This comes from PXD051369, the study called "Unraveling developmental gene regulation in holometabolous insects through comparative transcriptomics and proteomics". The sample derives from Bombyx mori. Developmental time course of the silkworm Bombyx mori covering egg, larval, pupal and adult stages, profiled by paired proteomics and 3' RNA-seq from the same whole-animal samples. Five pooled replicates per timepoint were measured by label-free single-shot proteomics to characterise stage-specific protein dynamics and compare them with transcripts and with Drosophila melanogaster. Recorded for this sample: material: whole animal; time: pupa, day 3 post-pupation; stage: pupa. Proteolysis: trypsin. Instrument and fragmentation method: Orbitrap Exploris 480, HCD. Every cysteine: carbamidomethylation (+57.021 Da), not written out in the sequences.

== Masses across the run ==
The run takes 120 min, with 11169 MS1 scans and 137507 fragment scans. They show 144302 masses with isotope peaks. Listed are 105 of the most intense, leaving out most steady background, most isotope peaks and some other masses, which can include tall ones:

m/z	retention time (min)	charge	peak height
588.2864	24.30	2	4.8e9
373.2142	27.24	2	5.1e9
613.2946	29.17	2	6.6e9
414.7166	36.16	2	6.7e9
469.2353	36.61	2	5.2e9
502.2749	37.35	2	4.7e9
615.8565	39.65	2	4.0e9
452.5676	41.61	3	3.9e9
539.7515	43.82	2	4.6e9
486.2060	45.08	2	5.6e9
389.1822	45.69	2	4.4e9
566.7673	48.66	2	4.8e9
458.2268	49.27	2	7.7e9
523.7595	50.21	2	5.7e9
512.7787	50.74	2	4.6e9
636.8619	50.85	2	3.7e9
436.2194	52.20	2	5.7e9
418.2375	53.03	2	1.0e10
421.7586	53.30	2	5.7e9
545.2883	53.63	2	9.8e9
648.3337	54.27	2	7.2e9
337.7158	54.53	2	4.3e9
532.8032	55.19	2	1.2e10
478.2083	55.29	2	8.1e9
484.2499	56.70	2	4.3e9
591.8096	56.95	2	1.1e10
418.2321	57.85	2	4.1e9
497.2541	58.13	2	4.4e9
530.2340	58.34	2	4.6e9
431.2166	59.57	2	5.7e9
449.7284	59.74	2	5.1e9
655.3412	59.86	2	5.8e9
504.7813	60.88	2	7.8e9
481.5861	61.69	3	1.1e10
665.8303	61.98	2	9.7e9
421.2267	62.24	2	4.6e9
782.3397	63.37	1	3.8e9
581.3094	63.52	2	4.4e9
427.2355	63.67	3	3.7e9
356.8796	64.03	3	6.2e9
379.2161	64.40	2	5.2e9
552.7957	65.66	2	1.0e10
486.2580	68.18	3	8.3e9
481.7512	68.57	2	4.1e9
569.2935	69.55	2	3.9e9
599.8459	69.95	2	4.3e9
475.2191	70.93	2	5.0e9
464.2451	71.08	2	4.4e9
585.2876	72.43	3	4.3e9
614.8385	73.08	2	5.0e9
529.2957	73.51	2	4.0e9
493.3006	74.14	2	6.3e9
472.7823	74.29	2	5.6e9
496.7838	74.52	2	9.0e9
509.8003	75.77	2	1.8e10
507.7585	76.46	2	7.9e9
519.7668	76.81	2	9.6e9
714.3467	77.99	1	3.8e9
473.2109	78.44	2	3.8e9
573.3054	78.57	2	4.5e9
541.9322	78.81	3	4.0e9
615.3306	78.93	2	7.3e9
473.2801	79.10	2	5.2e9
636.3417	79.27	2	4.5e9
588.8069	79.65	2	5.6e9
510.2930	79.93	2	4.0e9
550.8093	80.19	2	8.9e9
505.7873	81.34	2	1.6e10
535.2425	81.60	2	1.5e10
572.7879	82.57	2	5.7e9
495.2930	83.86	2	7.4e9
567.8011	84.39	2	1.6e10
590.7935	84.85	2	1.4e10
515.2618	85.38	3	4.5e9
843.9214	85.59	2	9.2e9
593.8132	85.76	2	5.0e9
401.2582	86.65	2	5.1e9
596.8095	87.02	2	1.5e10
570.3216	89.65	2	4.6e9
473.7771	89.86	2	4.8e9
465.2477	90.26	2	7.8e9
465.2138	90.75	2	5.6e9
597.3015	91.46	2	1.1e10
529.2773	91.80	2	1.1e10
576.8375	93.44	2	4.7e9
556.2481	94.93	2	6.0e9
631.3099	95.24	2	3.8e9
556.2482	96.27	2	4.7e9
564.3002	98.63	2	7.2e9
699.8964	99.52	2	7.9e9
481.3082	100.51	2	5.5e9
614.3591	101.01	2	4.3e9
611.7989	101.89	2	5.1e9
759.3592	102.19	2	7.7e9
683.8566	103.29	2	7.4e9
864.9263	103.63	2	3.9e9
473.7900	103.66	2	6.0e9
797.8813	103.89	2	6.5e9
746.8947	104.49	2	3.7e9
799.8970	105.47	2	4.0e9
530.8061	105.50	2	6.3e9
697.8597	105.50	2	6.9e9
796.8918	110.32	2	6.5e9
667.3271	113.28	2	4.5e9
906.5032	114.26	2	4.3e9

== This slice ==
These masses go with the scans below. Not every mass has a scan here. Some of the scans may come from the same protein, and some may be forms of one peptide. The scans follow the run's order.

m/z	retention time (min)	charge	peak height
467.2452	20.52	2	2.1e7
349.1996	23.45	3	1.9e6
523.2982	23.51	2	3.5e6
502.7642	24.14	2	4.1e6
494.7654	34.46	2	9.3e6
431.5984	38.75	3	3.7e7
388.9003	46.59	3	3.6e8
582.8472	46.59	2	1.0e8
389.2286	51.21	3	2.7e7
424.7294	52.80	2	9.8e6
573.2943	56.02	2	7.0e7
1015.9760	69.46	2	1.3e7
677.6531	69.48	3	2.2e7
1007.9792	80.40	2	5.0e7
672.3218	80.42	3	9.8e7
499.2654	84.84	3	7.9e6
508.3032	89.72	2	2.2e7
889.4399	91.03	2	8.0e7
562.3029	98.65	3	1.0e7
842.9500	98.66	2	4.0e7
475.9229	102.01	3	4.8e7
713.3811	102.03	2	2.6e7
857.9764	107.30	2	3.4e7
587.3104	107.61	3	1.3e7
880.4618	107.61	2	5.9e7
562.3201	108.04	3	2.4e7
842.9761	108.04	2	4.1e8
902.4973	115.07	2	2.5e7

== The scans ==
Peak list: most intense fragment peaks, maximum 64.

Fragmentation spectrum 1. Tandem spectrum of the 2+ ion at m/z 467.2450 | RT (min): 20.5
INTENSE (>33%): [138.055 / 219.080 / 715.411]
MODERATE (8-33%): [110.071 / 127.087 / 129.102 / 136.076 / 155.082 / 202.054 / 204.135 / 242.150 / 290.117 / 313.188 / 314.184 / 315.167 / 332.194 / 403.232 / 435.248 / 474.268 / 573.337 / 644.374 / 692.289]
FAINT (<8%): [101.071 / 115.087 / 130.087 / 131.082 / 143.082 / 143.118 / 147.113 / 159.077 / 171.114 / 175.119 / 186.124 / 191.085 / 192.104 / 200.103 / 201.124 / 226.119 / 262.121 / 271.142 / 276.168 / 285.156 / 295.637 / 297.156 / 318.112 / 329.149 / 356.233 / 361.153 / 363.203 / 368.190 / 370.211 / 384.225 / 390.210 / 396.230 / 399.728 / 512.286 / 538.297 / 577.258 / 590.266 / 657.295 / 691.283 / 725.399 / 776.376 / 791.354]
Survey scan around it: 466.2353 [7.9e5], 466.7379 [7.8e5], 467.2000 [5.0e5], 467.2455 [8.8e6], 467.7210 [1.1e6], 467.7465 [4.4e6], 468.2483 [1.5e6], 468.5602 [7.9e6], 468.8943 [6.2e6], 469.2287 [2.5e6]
Candidate peptides:
- AM(ox)AAVAAQGK, 99%
Marked peaks: 101.071 (imm Q), 115.087 (int. AA-28), 129.102 (y1-18), 130.087 (y1-17), 143.082 (int. AA), 143.118 (int. AV-28), 147.113 (y1), 155.082 (b2-64), 171.114 (int. AV), 186.124 (y2-18), 191.085 (a2), 200.103 (int. AQ), 204.135 (y2), 219.080 (b2), 226.119 (b3-64), 242.150 (int. AAV), 262.121 (a3), 271.142 (int. AAQ), 290.117 (b3), 297.156 (b4-64), 313.188 (int. AAVA), 314.184 (y3-18), 315.167 (y3-17), 332.194 (y3), 361.153 (b4), 370.211 (int. VAAQ), 403.232 (y4), 435.248 (p-64^2), 474.268 (y5), 538.297 (b7-64), 573.337 (y6), 644.374 (y7), 715.411 (y8)

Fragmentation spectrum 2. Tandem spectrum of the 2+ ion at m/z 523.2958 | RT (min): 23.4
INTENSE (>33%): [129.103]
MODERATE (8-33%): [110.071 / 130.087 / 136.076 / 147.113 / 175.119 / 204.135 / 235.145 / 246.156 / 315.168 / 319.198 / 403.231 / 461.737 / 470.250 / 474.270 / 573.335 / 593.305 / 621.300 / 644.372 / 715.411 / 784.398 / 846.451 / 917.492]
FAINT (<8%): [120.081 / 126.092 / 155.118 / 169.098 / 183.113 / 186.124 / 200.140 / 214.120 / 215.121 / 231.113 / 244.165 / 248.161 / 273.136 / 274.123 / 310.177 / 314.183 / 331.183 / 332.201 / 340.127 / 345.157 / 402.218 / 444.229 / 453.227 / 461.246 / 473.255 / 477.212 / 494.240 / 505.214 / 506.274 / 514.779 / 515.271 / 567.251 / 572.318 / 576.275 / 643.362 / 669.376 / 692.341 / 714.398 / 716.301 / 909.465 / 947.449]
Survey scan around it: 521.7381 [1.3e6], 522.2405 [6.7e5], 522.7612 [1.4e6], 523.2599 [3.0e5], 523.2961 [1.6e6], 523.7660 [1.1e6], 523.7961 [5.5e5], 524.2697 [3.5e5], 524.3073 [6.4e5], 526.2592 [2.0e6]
Against scan 1, this peptide measures about 112.10 Da heavier. The peaks in common include scan 1's y1, y2, y4, y5, y6, y7 and y8. Shifted by that mass: that scan's b2 to 331.183 (b3 here), b3 to 402.218 (b4 here), b4 to 473.255 (b5 here).
Candidate peptides:
- KAMAAVAAQGK, 99%
Marked peaks: 129.103 (y1-18), 130.087 (y1-17), 147.113 (y1), 183.113 (b2-17), 186.124 (y2-18), 200.140 (b2), 204.135 (y2), 274.123 (int. AMA), 314.183 (y3-18), 315.168 (y3-17), 331.183 (b3), 345.157 (int. AMAA), 402.218 (b4), 403.231 (y4), 473.255 (b5), 474.270 (y5), 514.779 (p-17^2), 572.318 (b6), 573.335 (y6), 643.362 (b7), 644.372 (y7), 714.398 (b8), 715.411 (y8), 846.451 (y9), 917.492 (y10)

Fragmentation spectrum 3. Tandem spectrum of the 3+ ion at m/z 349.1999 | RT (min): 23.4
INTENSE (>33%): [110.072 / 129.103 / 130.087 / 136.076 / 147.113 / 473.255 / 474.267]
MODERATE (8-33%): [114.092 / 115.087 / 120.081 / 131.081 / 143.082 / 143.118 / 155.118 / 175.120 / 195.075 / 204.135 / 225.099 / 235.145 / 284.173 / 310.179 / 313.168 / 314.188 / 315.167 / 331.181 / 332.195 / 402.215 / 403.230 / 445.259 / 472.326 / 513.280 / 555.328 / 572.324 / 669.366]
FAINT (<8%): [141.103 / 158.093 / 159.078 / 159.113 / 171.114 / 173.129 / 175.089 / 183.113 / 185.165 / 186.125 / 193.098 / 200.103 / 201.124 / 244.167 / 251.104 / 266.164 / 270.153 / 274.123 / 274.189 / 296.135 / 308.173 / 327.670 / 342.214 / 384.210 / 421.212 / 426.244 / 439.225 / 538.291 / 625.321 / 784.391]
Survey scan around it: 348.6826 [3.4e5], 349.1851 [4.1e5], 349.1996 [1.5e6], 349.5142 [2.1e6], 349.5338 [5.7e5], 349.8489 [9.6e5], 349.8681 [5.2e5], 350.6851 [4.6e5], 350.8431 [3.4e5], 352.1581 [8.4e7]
The same neutral mass as scan 2, at another charge and at about the same time. The peaks in common include scan 2's b3, b4, b5, b6, y1, y2, y4 and y5.
Candidate peptides:
- KAMAAVAAQGK, 99%
Marked peaks: 129.103 (y1-18), 130.087 (y1-17), 147.113 (y1), 183.113 (b2-17), 186.125 (y2-18), 193.098 (b4-17^2), 204.135 (y2), 274.123 (int. AMA), 313.168 (b3-18), 315.167 (y3-17), 331.181 (b3), 332.195 (y3), 384.210 (b4-18), 402.215 (b4), 403.230 (y4), 445.259 (a5), 473.255 (b5), 474.267 (y5), 572.324 (b6)
Probably co-isolated: VYDGVSHAAK (3+), giving 426.244 (y4), 513.280 (y5), 669.366 (y7), 784.391 (y8)

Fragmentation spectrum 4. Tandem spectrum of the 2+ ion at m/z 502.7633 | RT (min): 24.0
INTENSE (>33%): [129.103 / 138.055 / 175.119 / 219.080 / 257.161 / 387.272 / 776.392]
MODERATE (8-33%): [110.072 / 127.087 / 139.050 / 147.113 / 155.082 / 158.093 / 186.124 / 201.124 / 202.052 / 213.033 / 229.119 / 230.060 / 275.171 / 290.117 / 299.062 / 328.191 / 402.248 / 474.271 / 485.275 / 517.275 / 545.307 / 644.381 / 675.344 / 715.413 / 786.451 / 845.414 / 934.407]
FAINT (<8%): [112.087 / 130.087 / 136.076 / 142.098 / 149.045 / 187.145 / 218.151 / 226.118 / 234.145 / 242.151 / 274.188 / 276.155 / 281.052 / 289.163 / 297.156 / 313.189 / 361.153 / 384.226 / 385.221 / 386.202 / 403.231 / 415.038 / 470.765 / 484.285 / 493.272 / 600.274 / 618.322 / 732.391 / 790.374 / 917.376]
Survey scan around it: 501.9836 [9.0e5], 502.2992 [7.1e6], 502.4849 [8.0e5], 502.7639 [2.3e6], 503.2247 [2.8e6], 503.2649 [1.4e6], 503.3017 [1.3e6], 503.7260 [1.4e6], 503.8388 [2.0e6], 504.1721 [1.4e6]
Compared with scan 1, this peptide measures about 71.04 Da heavier. Recurring here: scan 1's b2, b3 and b4. Shifted by that mass: that scan's y1 to 218.151 (y2 here), y2 to 275.171 (y3 here), y3 to 403.231 (y4 here), y4 to 474.271 (y5 here), y5 to 545.307 (y6 here).
Candidate peptides:
- AM(ox)AAVAAQGKA, 99%
Marked peaks: 155.082 (b2-64), 201.124 (y2-17), 218.151 (y2), 219.080 (b2), 226.118 (b3-64), 257.161 (y3-18), 275.171 (y3), 290.117 (b3), 297.156 (b4-64), 361.153 (b4), 385.221 (y9-17^2), 386.202 (y4-17), 403.231 (y4), 470.765 (p-64^2), 474.271 (y5), 545.307 (y6), 644.381 (y7), 715.413 (y8), 786.451 (y9)

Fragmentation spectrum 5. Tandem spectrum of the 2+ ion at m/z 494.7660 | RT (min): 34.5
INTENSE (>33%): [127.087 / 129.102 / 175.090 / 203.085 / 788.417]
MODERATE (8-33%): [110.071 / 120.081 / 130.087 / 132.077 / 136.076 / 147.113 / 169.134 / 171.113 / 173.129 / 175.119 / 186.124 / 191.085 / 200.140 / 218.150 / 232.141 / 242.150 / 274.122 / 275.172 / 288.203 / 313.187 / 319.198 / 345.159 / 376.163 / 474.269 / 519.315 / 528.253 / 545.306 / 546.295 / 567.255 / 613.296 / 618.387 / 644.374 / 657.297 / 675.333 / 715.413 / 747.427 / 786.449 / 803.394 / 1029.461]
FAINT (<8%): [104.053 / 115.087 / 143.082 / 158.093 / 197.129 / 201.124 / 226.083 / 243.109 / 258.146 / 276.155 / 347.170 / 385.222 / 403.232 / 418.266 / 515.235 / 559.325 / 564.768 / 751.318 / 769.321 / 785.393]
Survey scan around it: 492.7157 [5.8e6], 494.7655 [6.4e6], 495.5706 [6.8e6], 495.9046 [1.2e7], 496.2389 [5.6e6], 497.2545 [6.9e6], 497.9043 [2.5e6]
Compared with scan 4, the neutral mass is about 15.99 Da lighter. The peaks in common include that scan's y2, y3, y4, y5, y6, y7, y8 and y9. Shifted by that mass: that scan's b2 to 203.085, b3 to 274.122, b4 to 345.159.
Candidate peptides:
- AMAAVAAQGKA, 99%
Marked peaks: 104.053 (imm M), 175.090 (a2), 200.140 (y2-18), 201.124 (y2-17), 203.085 (b2), 218.150 (y2), 242.150 (int. AAV), 258.146 (y3-17), 274.122 (b3), 275.172 (y3), 313.187 (int. AAVA), 345.159 (b4), 385.222 (y4-18), 403.232 (y4), 474.269 (y5), 545.306 (y6), 644.374 (y7), 715.413 (y8), 786.449 (y9)

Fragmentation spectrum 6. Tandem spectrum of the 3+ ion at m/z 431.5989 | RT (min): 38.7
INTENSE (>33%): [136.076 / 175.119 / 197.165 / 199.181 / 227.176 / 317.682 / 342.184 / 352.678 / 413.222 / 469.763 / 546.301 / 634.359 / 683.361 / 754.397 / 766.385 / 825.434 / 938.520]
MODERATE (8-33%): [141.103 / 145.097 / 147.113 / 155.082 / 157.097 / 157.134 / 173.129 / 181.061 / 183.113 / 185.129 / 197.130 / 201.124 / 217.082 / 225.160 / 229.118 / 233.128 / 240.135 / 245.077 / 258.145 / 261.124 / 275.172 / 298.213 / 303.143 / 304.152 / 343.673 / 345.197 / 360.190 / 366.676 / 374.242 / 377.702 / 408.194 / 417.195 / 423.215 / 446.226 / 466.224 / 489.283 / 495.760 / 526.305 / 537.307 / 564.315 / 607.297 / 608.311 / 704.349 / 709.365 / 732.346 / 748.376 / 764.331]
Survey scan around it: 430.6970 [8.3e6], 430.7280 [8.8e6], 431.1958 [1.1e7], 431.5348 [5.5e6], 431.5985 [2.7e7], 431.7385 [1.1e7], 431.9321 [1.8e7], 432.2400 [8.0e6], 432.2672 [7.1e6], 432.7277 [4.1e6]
Candidate peptides:
- KIIIAAHGNSLR, 99%
Marked peaks: 175.119 (y1), 225.160 (b2-17), 298.213 (int. IIA), 342.184 (y6^2), 377.702 (y7^2), 413.222 (y8^2), 469.763 (y9^2), 489.283 (y4), 526.305 (y10^2), 546.301 (y5), 683.361 (y6), 754.397 (y7), 825.434 (y8), 938.520 (y9)

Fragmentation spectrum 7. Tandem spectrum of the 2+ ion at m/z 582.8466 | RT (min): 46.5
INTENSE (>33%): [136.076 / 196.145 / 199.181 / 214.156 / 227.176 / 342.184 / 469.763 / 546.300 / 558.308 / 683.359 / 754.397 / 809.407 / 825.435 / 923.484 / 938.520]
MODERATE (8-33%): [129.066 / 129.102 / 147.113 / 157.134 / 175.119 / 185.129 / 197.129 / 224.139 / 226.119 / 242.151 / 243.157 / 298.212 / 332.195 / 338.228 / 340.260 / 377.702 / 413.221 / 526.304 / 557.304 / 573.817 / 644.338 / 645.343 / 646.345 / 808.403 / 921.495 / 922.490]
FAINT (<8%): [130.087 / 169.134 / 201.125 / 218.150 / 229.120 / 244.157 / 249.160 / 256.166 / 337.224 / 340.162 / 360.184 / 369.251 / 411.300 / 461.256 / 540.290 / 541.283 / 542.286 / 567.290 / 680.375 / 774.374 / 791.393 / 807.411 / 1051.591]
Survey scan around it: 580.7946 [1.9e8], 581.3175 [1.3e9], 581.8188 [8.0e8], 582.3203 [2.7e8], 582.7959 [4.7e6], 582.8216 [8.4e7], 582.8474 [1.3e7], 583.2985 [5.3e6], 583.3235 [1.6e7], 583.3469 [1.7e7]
Compared with scan 6, the neutral mass is about 128.10 Da lighter. Recurring here: scan 6's y6^2, y7, y7^2, y8, y8^2, y9, y9^2 and y10^2.
Candidate peptides:
- IIIAAHGNSLR, 99%
Marked peaks: 157.134 (int. IA-28), 175.119 (y1), 185.129 (int. IA), 199.181 (a2), 201.125 (int. SL), 227.176 (b2), 256.166 (int. IAA), 298.212 (int. IIA), 340.260 (b3), 342.184 (y6^2), 369.251 (int. IIAA), 377.702 (y7^2), 411.300 (b4), 413.221 (y8^2), 469.763 (y9^2), 526.304 (y10^2), 546.300 (y5), 683.359 (y6), 754.397 (y7), 808.403 (y8-17), 825.435 (y8), 921.495 (y9-17), 938.520 (y9)

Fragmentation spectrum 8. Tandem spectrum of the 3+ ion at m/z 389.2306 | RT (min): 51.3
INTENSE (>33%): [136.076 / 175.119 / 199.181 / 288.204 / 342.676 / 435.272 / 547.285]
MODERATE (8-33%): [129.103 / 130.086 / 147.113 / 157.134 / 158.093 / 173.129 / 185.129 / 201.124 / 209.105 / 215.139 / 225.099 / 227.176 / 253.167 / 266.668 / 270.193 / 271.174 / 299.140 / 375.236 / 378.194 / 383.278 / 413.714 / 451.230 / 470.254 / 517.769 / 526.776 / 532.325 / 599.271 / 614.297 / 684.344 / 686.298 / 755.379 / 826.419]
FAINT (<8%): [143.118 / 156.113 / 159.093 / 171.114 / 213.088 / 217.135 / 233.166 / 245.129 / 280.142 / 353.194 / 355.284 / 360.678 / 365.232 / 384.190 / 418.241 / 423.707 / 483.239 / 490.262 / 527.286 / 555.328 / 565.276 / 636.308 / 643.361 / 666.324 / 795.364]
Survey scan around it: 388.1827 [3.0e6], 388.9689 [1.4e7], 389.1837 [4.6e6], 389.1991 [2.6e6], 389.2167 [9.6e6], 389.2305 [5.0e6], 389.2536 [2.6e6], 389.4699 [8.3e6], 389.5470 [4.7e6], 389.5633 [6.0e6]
Compared with scan 7, the neutral mass is about 0.99 Da heavier. Recurring here: that scan's b2 and y1. Moved by the same mass, divided by the ion's charge: that scan's y5 to 547.285, y6 to 684.344, y6^2 to 342.676, y7 to 755.379, y7^2 to 378.194.
Candidate peptides:
- IIIAAHGN(deam)SLR, 90%
Marked peaks: 157.134 (int. IA-28), 158.093 (y1-17), 173.129 (int. SL-28), 175.119 (y1), 185.129 (int. IA), 199.181 (a2), 201.124 (int. SL), 209.105 (int. AH), 227.176 (b2), 270.193 (y2-18), 271.174 (y2-17), 280.142 (int. AAH), 288.204 (y2), 342.676 (y6^2), 375.236 (y3), 378.194 (y7^2), 413.714 (y8^2), 470.254 (y9^2), 490.262 (y4), 547.285 (y5), 684.344 (y6), 755.379 (y7), 826.419 (y8)

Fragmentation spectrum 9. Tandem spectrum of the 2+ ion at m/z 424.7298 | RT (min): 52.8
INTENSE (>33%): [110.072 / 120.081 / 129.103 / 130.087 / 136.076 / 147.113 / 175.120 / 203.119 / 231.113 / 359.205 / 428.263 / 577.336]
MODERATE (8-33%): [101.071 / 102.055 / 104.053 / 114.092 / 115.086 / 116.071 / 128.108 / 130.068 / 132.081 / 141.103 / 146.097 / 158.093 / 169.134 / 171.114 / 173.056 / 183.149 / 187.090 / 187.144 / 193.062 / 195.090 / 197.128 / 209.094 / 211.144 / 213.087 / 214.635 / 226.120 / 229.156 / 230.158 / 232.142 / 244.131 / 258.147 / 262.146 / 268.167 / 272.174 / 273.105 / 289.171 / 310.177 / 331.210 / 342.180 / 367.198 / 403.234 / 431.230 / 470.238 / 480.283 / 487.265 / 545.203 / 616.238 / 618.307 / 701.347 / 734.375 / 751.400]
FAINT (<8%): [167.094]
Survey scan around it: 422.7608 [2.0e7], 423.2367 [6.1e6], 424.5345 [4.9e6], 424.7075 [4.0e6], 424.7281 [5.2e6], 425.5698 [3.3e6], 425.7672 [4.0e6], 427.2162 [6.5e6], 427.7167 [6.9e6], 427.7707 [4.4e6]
Candidate peptides:
- DGVPLGYK, 99%
Marked peaks: 129.103 (y1-18), 130.087 (y1-17), 136.076 (imm Y), 147.113 (y1), 173.056 (b2), 244.131 (a3), 268.167 (int. PLG), 289.171 (y5^2), 310.177 (y2), 367.198 (y3), 431.230 (int. PLGY), 480.283 (y4), 577.336 (y5)

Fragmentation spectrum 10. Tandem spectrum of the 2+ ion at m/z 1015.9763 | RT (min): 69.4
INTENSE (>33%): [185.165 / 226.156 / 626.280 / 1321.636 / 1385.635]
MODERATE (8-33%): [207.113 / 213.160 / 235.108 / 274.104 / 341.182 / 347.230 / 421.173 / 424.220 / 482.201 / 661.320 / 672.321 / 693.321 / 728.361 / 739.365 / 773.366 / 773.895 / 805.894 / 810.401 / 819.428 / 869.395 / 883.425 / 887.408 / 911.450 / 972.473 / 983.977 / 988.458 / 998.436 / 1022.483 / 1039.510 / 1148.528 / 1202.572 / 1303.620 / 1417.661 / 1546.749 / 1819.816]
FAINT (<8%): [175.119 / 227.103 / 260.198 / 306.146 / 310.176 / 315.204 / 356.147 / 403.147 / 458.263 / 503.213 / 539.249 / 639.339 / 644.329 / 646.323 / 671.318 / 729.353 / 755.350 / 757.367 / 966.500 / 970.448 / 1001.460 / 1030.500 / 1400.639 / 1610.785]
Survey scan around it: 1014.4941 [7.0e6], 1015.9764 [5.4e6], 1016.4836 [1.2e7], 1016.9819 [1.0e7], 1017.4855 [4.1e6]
Candidate peptides:
- YAADPKPEEFPM(ox)YESLK, 99%
Marked peaks: 207.113 (a2), 235.108 (b2), 260.198 (y2), 306.146 (b3), 341.182 (int. DPK), 347.230 (y3), 356.147 (int. PEE), 421.173 (b4), 458.263 (y4-18), 503.213 (int. PEEF), 639.339 (y5), 646.323 (b6), 661.320 (y11-64^2), 693.321 (y11^2), 728.361 (int. PKPEEF), 757.367 (y12^2), 773.895 (y13-64^2), 805.894 (y13^2), 819.428 (y7-64), 883.425 (y7), 966.500 (y8-64), 983.977 (p-64^2), 1001.460 (b9), 1030.500 (y8), 1148.528 (b10), 1321.636 (y11-64), 1385.635 (y11), 1610.785 (y13)

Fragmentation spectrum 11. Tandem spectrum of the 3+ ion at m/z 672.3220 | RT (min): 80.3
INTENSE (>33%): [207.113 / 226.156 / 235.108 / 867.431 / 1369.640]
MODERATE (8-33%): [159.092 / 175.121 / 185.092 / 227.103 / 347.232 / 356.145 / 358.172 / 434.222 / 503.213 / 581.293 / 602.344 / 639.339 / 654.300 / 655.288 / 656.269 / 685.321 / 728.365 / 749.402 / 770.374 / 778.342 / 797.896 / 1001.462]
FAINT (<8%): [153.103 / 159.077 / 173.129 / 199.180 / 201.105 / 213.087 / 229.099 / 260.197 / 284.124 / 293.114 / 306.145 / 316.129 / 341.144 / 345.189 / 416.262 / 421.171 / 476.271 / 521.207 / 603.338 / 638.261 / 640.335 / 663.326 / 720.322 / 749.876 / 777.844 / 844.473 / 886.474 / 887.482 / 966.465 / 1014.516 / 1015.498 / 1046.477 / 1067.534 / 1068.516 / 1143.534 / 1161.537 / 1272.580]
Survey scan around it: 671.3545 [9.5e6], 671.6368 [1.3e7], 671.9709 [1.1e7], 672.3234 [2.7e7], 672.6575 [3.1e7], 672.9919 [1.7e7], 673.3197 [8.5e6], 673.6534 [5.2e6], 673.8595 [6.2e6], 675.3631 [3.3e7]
Compared with scan 10, this peptide measures about 15.99 Da lighter. The peaks in common include that scan's b2, b3, b4, b9, y2, y3 and y5. Moved by the same mass, divided by the ion's charge: scan 10's y7 to 867.431, y8 to 1014.516, y11 to 1369.640, y11^2 to 685.321, y13^2 to 797.896.
Candidate peptides:
- YAADPKPEEFPMYESLK, 99%
Marked peaks: 185.092 (int. DP-28), 201.105 (int. PM-28), 207.113 (a2), 213.087 (int. DP), 226.156 (int. PK), 227.103 (int. PE), 229.099 (int. PM), 235.108 (b2), 260.197 (y2), 284.124 (int. ADP), 293.114 (int. YE), 306.145 (b3), 347.232 (y3), 356.145 (int. PEE), 421.171 (b4), 434.222 (y7^2), 476.271 (y4), 503.213 (int. PEEF), 521.207 (int. PMYE), 581.293 (int. PKPEE), 639.339 (y5), 685.321 (y11^2), 728.365 (int. PKPEEF), 770.374 (y6), 797.896 (y13^2), 867.431 (y7), 1001.462 (b9), 1014.516 (y8), 1143.534 (y9), 1272.580 (y10), 1369.640 (y11)

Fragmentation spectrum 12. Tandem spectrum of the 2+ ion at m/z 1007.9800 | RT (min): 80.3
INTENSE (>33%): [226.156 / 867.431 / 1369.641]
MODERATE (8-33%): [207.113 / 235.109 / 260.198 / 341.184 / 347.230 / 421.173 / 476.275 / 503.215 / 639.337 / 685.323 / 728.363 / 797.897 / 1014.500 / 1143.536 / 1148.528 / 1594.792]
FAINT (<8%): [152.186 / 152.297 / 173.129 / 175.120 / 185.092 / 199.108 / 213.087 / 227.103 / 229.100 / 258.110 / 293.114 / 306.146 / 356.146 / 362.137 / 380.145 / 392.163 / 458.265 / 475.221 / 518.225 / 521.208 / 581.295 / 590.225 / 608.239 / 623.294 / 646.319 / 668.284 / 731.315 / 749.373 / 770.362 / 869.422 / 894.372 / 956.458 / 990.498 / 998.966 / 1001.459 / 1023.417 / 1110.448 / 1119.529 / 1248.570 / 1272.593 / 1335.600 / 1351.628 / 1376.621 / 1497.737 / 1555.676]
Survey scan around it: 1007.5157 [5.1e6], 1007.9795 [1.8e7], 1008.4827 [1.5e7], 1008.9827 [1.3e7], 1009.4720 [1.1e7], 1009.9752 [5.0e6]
Same neutral mass as scan 11, at another charge and at about the same time. Shared peaks include scan 11's y5, y7, y8, y9, y10, y11, y11^2 and y13^2.
Candidate peptides:
- YAADPKPEEFPMYESLK, 99%
Marked peaks: 185.092 (int. DP-28), 199.108 (int. PE-28), 207.113 (a2), 213.087 (int. DP), 226.156 (int. PK), 227.103 (int. PE), 229.100 (int. PM), 235.109 (b2), 258.110 (int. AAD), 260.198 (y2), 293.114 (int. YE), 306.146 (b3), 341.184 (int. DPK), 347.230 (y3), 356.146 (int. PEE), 362.137 (int. YES-18), 380.145 (int. YES), 392.163 (int. PMY), 421.173 (b4), 458.265 (y4-18), 476.275 (y4), 503.215 (int. PEEF), 518.225 (b5), 521.208 (int. PMYE), 581.295 (int. PKPEE), 608.239 (int. PMYES), 623.294 (b11^2), 639.337 (y5), 646.319 (b6), 685.323 (y11^2), 728.363 (int. PKPEEF), 749.373 (y12^2), 797.897 (y13^2), 867.431 (y7), 998.966 (p-18^2), 1001.459 (b9), 1014.500 (y8), 1143.536 (y9), 1148.528 (b10), 1272.593 (y10), 1351.628 (y11-18), 1369.641 (y11), 1376.621 (b12), 1497.737 (y12), 1594.792 (y13)

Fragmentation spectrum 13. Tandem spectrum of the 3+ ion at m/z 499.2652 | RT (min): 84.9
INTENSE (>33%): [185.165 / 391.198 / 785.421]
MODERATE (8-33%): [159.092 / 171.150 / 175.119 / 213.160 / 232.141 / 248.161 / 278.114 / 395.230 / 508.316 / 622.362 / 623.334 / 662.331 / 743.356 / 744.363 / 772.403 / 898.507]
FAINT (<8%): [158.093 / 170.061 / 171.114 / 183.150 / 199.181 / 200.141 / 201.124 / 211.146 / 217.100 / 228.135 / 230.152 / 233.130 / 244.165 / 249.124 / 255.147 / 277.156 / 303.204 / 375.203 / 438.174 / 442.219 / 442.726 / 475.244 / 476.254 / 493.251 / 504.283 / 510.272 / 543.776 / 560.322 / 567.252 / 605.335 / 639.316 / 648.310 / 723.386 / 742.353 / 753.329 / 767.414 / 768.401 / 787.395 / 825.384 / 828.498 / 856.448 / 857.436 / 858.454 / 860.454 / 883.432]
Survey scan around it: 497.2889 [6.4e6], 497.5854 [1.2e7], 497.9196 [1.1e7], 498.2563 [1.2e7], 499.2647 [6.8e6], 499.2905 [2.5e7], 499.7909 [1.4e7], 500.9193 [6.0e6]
Candidate peptides: not identified

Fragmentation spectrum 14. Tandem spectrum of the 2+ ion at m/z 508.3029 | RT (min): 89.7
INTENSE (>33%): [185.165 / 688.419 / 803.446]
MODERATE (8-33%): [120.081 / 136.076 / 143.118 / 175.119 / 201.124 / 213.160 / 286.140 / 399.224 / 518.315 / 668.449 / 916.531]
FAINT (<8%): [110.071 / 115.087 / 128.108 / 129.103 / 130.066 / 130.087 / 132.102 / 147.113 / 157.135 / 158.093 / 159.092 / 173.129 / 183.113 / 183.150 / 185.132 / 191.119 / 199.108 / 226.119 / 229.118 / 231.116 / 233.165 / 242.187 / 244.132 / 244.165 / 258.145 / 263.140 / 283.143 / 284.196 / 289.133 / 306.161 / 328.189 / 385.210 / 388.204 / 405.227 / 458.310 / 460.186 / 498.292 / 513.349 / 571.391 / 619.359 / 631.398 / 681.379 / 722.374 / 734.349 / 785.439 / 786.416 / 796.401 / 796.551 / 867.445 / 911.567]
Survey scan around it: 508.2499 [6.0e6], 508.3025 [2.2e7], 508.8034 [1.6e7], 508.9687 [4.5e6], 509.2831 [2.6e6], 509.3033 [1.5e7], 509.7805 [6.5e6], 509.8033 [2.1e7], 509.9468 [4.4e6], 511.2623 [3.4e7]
Candidate peptides:
- VIDGLLVMR, 99%
Marked peaks: 158.093 (y1-17), 175.119 (y1), 185.165 (a2), 201.124 (int. ID-28), 213.160 (b2), 229.118 (int. ID), 231.116 (int. VM), 284.196 (int. GLL), 286.140 (int. IDG), 289.133 (y2-17), 306.161 (y2), 328.189 (b3), 385.210 (b4), 388.204 (y3-17), 399.224 (int. IDGL), 405.227 (y3), 498.292 (b5), 518.315 (y4), 631.398 (y5), 688.419 (y6), 785.439 (y7-18), 786.416 (y7-17), 803.446 (y7), 916.531 (y8)

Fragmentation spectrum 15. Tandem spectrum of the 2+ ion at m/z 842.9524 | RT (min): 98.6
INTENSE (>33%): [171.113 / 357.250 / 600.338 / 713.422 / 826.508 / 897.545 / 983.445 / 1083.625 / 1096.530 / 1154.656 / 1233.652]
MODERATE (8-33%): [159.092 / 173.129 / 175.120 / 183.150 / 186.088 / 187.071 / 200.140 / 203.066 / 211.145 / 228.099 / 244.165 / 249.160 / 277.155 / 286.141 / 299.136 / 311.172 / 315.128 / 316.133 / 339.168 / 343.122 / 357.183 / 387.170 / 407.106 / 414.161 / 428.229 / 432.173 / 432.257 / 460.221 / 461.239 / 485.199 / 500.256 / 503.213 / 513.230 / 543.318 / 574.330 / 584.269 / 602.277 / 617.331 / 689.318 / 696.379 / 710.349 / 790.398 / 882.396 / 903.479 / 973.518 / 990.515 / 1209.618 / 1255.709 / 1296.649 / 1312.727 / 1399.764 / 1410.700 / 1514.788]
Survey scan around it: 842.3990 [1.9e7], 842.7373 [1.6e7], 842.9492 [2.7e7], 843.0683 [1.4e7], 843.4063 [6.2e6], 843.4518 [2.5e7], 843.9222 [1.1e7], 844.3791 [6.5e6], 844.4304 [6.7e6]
Candidate peptides:
- VADSGTAWAIIGGEPIK, 99%
Marked peaks: 159.092 (imm W), 171.113 (b2), 183.150 (int. PI-28), 187.071 (int. AD), 203.066 (int. DS), 211.145 (int. PI), 286.141 (b3), 357.250 (y3), 513.230 (b6-18), 543.318 (y5), 584.269 (b7-18), 600.338 (y6), 602.277 (b7), 713.422 (y7), 826.508 (y8), 897.545 (y9), 1083.625 (y10), 1154.656 (y11), 1255.709 (y12), 1312.727 (y13), 1399.764 (y14), 1514.788 (y15)
Probably co-isolated: LYNSILTGDYDSAVR (2+), giving 175.120 (y1), 277.155 (b2), 432.257 (y4), 710.349 (y6), 882.396 (y8), 983.445 (y9), 1096.530 (y10), 1209.618 (y11), 1296.649 (y12), 1410.700 (y13)

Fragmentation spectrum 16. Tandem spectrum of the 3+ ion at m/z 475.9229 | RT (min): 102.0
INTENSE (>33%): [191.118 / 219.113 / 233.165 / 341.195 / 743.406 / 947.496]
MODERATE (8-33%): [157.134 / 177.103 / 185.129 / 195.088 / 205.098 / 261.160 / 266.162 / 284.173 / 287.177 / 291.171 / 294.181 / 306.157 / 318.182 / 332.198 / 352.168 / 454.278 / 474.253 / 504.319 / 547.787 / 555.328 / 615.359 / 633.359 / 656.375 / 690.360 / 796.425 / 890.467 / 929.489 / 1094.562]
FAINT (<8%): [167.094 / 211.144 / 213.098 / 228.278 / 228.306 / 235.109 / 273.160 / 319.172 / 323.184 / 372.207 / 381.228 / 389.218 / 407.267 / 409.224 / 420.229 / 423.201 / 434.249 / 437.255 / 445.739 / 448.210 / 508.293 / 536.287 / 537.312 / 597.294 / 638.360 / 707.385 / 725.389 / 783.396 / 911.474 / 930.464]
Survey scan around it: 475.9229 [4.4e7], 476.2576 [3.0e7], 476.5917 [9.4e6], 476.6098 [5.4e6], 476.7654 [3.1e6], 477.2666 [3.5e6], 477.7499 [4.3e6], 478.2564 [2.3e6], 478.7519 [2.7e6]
Candidate peptides:
- FALFGFSTTLGHK, 99%
Marked peaks: 157.134 (int. AL-28), 167.094 (int. GH-28), 177.103 (int. FG-28), 185.129 (int. AL), 191.118 (a2), 195.088 (int. GH), 205.098 (int. FG), 219.113 (b2), 233.165 (int. LF-28), 235.109 (int. FS), 261.160 (int. LF), 266.162 (y2-18), 284.173 (y2), 318.182 (int. LFG), 323.184 (y3-18), 332.198 (b3), 341.195 (y3), 352.168 (int. FGF), 372.207 (y7^2), 389.218 (int. ALFG), 409.224 (int. TLGH), 437.255 (y4-17), 445.739 (y8^2), 454.278 (y4), 474.253 (y9^2), 508.293 (a5), 536.287 (b5), 537.312 (y5-18), 547.787 (y10^2), 555.328 (y5), 638.360 (y6-18), 656.375 (y6), 725.389 (y7-18), 743.406 (y7), 890.467 (y8), 929.489 (y9-18), 930.464 (y9-17), 947.496 (y9), 1094.562 (y10)

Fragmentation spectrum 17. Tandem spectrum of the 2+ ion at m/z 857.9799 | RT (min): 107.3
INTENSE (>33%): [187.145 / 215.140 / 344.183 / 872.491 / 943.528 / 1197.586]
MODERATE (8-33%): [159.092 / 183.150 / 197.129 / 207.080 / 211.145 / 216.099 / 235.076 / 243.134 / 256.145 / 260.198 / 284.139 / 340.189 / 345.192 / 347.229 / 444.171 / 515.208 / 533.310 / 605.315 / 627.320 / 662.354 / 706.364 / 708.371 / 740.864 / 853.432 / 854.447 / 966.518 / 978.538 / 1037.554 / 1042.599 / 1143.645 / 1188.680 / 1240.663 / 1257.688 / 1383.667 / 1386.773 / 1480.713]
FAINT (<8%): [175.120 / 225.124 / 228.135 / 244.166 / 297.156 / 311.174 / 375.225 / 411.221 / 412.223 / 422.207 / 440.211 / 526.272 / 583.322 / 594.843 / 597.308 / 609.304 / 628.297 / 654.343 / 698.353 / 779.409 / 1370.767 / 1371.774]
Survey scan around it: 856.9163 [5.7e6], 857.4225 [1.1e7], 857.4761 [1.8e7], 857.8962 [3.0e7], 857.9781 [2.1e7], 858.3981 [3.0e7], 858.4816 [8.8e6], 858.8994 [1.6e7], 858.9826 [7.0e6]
Candidate peptides:
- TLEINTVAPIEWTVK picked at isotope +1, 99%
Marked peaks: 159.092 (imm W), 183.150 (int. PI-28), 187.145 (a2), 197.129 (b2-18), 211.145 (int. PI), 215.140 (b2), 216.099 (int. NT), 225.124 (int. LE-18), 228.135 (int. IN), 243.134 (int. LE), 340.189 (int. PIE), 344.183 (b3), 347.229 (y3), 526.272 (int. PIEW), 533.310 (y4), 627.320 (int. PIEWT), 654.343 (b6-18), 662.354 (y5), 872.491 (y7), 943.528 (y8), 1042.599 (y9), 1143.645 (y10), 1240.663 (y11-17), 1257.688 (y11), 1370.767 (y12), 1371.774 (y12 iso1)

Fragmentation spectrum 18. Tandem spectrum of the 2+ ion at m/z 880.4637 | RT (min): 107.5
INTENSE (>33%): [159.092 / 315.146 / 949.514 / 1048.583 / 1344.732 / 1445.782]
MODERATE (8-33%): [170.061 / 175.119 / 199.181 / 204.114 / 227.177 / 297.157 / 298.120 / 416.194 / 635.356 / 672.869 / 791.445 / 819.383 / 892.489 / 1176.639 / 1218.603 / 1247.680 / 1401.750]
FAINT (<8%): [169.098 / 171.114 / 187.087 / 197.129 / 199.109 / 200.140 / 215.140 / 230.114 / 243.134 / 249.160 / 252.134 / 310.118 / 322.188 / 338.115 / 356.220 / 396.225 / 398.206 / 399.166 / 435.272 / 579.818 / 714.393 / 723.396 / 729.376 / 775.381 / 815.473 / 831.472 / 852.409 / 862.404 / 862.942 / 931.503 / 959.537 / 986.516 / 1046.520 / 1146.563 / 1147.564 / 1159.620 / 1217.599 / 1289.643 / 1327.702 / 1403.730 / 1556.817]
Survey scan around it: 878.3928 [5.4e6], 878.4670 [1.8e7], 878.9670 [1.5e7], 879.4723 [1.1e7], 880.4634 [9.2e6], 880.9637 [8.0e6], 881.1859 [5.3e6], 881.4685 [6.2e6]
Candidate peptides:
- WQTPAQVGTGVAELFR, 99%
Marked peaks: 159.092 (imm W), 169.098 (int. PA), 171.114 (int. VA), 175.119 (y1), 199.109 (int. TP), 215.140 (int. EL-28), 230.114 (int. QT), 243.134 (int. EL), 297.157 (int. PAQ), 298.120 (b2-17), 315.146 (b2), 322.188 (y2), 396.225 (int. PAQV), 398.206 (int. QTPA), 399.166 (b3-17), 416.194 (b3), 435.272 (y3), 579.818 (y11-18^2), 635.356 (y5), 672.869 (y13^2), 714.393 (y14-18^2), 723.396 (y14^2), 791.445 (y7), 892.489 (y8), 931.503 (y9-18), 949.514 (y9), 1048.583 (y10), 1159.620 (y11-17), 1176.639 (y11), 1247.680 (y12), 1327.702 (y13-17), 1344.732 (y13), 1445.782 (y14), 1556.817 (y15-17)

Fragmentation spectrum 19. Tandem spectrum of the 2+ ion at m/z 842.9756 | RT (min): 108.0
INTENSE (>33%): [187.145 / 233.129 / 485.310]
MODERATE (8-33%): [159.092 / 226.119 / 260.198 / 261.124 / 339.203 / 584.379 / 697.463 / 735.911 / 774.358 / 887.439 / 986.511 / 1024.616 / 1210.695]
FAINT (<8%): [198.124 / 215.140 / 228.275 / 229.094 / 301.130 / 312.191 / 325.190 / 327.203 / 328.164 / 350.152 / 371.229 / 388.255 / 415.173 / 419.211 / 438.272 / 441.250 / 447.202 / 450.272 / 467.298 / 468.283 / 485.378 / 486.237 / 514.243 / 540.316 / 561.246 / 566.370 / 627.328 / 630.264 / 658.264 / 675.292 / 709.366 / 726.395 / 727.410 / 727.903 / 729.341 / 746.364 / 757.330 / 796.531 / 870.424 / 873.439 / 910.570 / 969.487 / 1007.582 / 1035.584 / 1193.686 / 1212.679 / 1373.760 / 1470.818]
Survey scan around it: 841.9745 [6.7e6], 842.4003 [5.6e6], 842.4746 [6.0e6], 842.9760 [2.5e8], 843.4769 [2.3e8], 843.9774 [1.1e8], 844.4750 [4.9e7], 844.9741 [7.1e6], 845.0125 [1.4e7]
Candidate peptides:
- TLPYWNNVIVPQIK, 99%
Marked peaks: 159.092 (imm W), 187.145 (a2), 198.124 (int. PQ-28), 215.140 (b2), 226.119 (int. PQ), 229.094 (int. NN), 233.129 (int. PY-28), 260.198 (y2), 261.124 (int. PY), 301.130 (int. WN), 312.191 (b3), 325.190 (int. VPQ), 327.203 (int. NVI), 328.164 (int. NNV), 339.203 (int. PQI), 350.152 (int. YW), 371.229 (y3-17), 388.255 (y3), 415.173 (int. WNN), 438.272 (int. IVPQ), 441.250 (int. NNVI), 447.202 (int. PYW), 467.298 (y4-18), 468.283 (y4-17), 485.310 (y4), 514.243 (int. WNNV), 561.246 (int. PYWN), 584.379 (y5), 675.292 (int. PYWNN), 697.463 (y6), 735.911 (y12^2), 774.358 (int. PYWNNV), 796.531 (y7), 910.570 (y8), 1007.582 (y9-17), 1024.616 (y9), 1210.695 (y10), 1373.760 (y11), 1470.818 (y12)

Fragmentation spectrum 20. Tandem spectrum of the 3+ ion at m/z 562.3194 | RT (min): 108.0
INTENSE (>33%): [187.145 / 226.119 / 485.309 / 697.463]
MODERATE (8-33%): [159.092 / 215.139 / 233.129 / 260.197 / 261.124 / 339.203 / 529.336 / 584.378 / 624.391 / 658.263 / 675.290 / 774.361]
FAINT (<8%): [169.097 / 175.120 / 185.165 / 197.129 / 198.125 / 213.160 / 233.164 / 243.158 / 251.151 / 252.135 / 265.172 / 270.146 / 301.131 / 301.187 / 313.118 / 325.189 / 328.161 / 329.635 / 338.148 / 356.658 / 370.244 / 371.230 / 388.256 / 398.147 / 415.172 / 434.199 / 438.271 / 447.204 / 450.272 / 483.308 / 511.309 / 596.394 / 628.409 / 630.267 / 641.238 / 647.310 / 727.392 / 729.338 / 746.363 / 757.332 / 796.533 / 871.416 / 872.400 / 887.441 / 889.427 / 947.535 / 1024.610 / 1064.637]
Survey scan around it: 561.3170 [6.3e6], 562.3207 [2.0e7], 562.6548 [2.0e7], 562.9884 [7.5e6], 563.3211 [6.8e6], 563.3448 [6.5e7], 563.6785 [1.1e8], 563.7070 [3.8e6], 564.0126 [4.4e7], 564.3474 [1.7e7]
Same neutral mass as scan 19, in a different charge state and at about the same time. Shared peaks include that scan's b2, y2, y3, y4, y5, y6, y7 and y9.
Candidate peptides:
- TLPYWNNVIVPQIK, 99%
Marked peaks: 159.092 (imm W), 185.165 (int. VI-28), 187.145 (a2), 197.129 (b2-18), 198.125 (int. PQ-28), 213.160 (int. VI), 215.139 (b2), 226.119 (int. PQ), 233.129 (int. PY-28), 243.158 (y4^2), 260.197 (y2), 261.124 (int. PY), 301.131 (int. WN), 325.189 (int. VPQ), 328.161 (int. NNV), 339.203 (int. PQI), 370.244 (y3-18), 371.230 (y3-17), 388.256 (y3), 415.172 (int. WNN), 438.271 (int. IVPQ), 447.204 (int. PYW), 485.309 (y4), 584.378 (y5), 675.290 (int. PYWNN), 697.463 (y6), 727.392 (y12-17^2), 774.361 (int. PYWNNV), 796.533 (y7), 871.416 (b7-18), 872.400 (b7-17), 889.427 (b7), 1024.610 (y9)

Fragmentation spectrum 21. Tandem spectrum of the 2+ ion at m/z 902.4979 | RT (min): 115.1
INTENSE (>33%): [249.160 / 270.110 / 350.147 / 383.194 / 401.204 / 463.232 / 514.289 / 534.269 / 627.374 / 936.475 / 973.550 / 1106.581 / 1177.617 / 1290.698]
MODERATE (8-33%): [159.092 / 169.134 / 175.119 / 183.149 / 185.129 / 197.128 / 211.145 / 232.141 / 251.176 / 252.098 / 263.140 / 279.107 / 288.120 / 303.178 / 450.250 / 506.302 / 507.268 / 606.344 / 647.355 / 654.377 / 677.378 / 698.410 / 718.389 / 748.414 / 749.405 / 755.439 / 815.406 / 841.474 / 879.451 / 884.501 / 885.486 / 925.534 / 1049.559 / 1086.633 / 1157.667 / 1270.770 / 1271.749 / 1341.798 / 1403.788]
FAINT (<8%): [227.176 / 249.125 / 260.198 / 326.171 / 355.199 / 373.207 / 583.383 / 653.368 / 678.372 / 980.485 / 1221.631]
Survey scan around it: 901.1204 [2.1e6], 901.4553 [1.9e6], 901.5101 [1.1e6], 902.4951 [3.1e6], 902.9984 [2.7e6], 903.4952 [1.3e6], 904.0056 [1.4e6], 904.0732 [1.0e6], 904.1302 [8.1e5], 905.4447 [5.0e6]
Candidate peptides:
- (ac)-ASSIILAGLGMAAVGFAGR, 99%
Marked peaks: 175.119 (y1), 185.129 (int. LA), 227.176 (int. II), 232.141 (y2), 270.110 (b3-18), 288.120 (b3), 303.178 (y3), 373.207 (a4), 383.194 (b4-18), 401.204 (b4), 450.250 (y4), 507.268 (y5), 514.289 (b5), 606.344 (y6), 627.374 (b6), 677.378 (y7), 698.410 (b7), 748.414 (y8), 755.439 (b8), 879.451 (y9), 925.534 (b10), 936.475 (y10), 1049.559 (y11), 1106.581 (y12), 1177.617 (y13), 1290.698 (y14), 1403.788 (y15)

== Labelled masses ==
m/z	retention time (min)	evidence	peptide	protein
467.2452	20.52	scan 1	AM(ox)AAVAAQGK	PGLYM
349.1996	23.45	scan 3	KAMAAVAAQGK	PGLYM
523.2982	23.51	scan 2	KAMAAVAAQGK	PGLYM
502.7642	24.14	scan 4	AM(ox)AAVAAQGKA	PGLYM
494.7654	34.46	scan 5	AMAAVAAQGKA	PGLYM
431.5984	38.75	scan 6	KIIIAAHGNSLR	PGLYM
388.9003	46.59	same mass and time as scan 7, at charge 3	IIIAAHGNSLR	PGLYM
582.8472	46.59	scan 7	IIIAAHGNSLR	PGLYM
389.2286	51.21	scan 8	IIIAAHGN(deam)SLR	PGLYM
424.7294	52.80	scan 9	DGVPLGYK	Peptidyl-prolyl cis-trans isomerase (A0A8R1WJL0)
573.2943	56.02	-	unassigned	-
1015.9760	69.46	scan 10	YAADPKPEEFPM(ox)YESLK	PGLYM
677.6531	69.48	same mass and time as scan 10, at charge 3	YAADPKPEEFPM(ox)YESLK	PGLYM
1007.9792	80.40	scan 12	YAADPKPEEFPMYESLK	PGLYM
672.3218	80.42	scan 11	YAADPKPEEFPMYESLK	PGLYM
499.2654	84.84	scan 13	unassigned	-
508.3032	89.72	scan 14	VIDGLLVMR	Peptidyl-prolyl cis-trans isomerase (A0A8R1WJL0)
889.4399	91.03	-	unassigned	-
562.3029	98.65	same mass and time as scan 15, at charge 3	VADSGTAWAIIGGEPIK	Alcohol dehydrogenase (A0A8R2AKQ0)
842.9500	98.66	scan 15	VADSGTAWAIIGGEPIK	Alcohol dehydrogenase (A0A8R2AKQ0)
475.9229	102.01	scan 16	FALFGFSTTLGHK	Alcohol dehydrogenase (A0A8R2AKQ0)
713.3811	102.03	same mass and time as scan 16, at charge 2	FALFGFSTTLGHK	Alcohol dehydrogenase (A0A8R2AKQ0)
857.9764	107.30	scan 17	TLEINTVAPIEWTVK picked at isotope +1	Alcohol dehydrogenase (A0A8R2AKQ0)
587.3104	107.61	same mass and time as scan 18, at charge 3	WQTPAQVGTGVAELFR	Alcohol dehydrogenase (A0A8R2AKQ0)
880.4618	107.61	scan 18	WQTPAQVGTGVAELFR	Alcohol dehydrogenase (A0A8R2AKQ0)
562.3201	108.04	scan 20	TLPYWNNVIVPQIK	PGLYM
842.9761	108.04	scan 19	TLPYWNNVIVPQIK	PGLYM
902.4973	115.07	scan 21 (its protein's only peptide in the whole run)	(ac)-ASSIILAGLGMAAVGFAGR	DnaJ domain-containing protein (Q2F6B3) (rests on one peptide)

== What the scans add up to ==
- Scans 1, 2, 3, 4, 5, 6, 7, 8, 10, 11, 12, 19 and 20: 7 peptides of Phosphoglycerate mutase (PGLYM, Q3S2I9). These scans cover residues 143-159, 165-178, 182-193 and 243-254 of its 255 residues.
- Scans 9 and 14: 2 peptides of Peptidyl-prolyl cis-trans isomerase (101741170, A0A8R1WJL0). These scans cover residues 60-67 and 151-159 of its 184 residues.
- Scans 15, 16, 17 and 18: 4 peptides of Alcohol dehydrogenase (101745613, A0A8R2AKQ0). These scans cover residues 103-117, 156-168 and 213-245 of its 253 residues.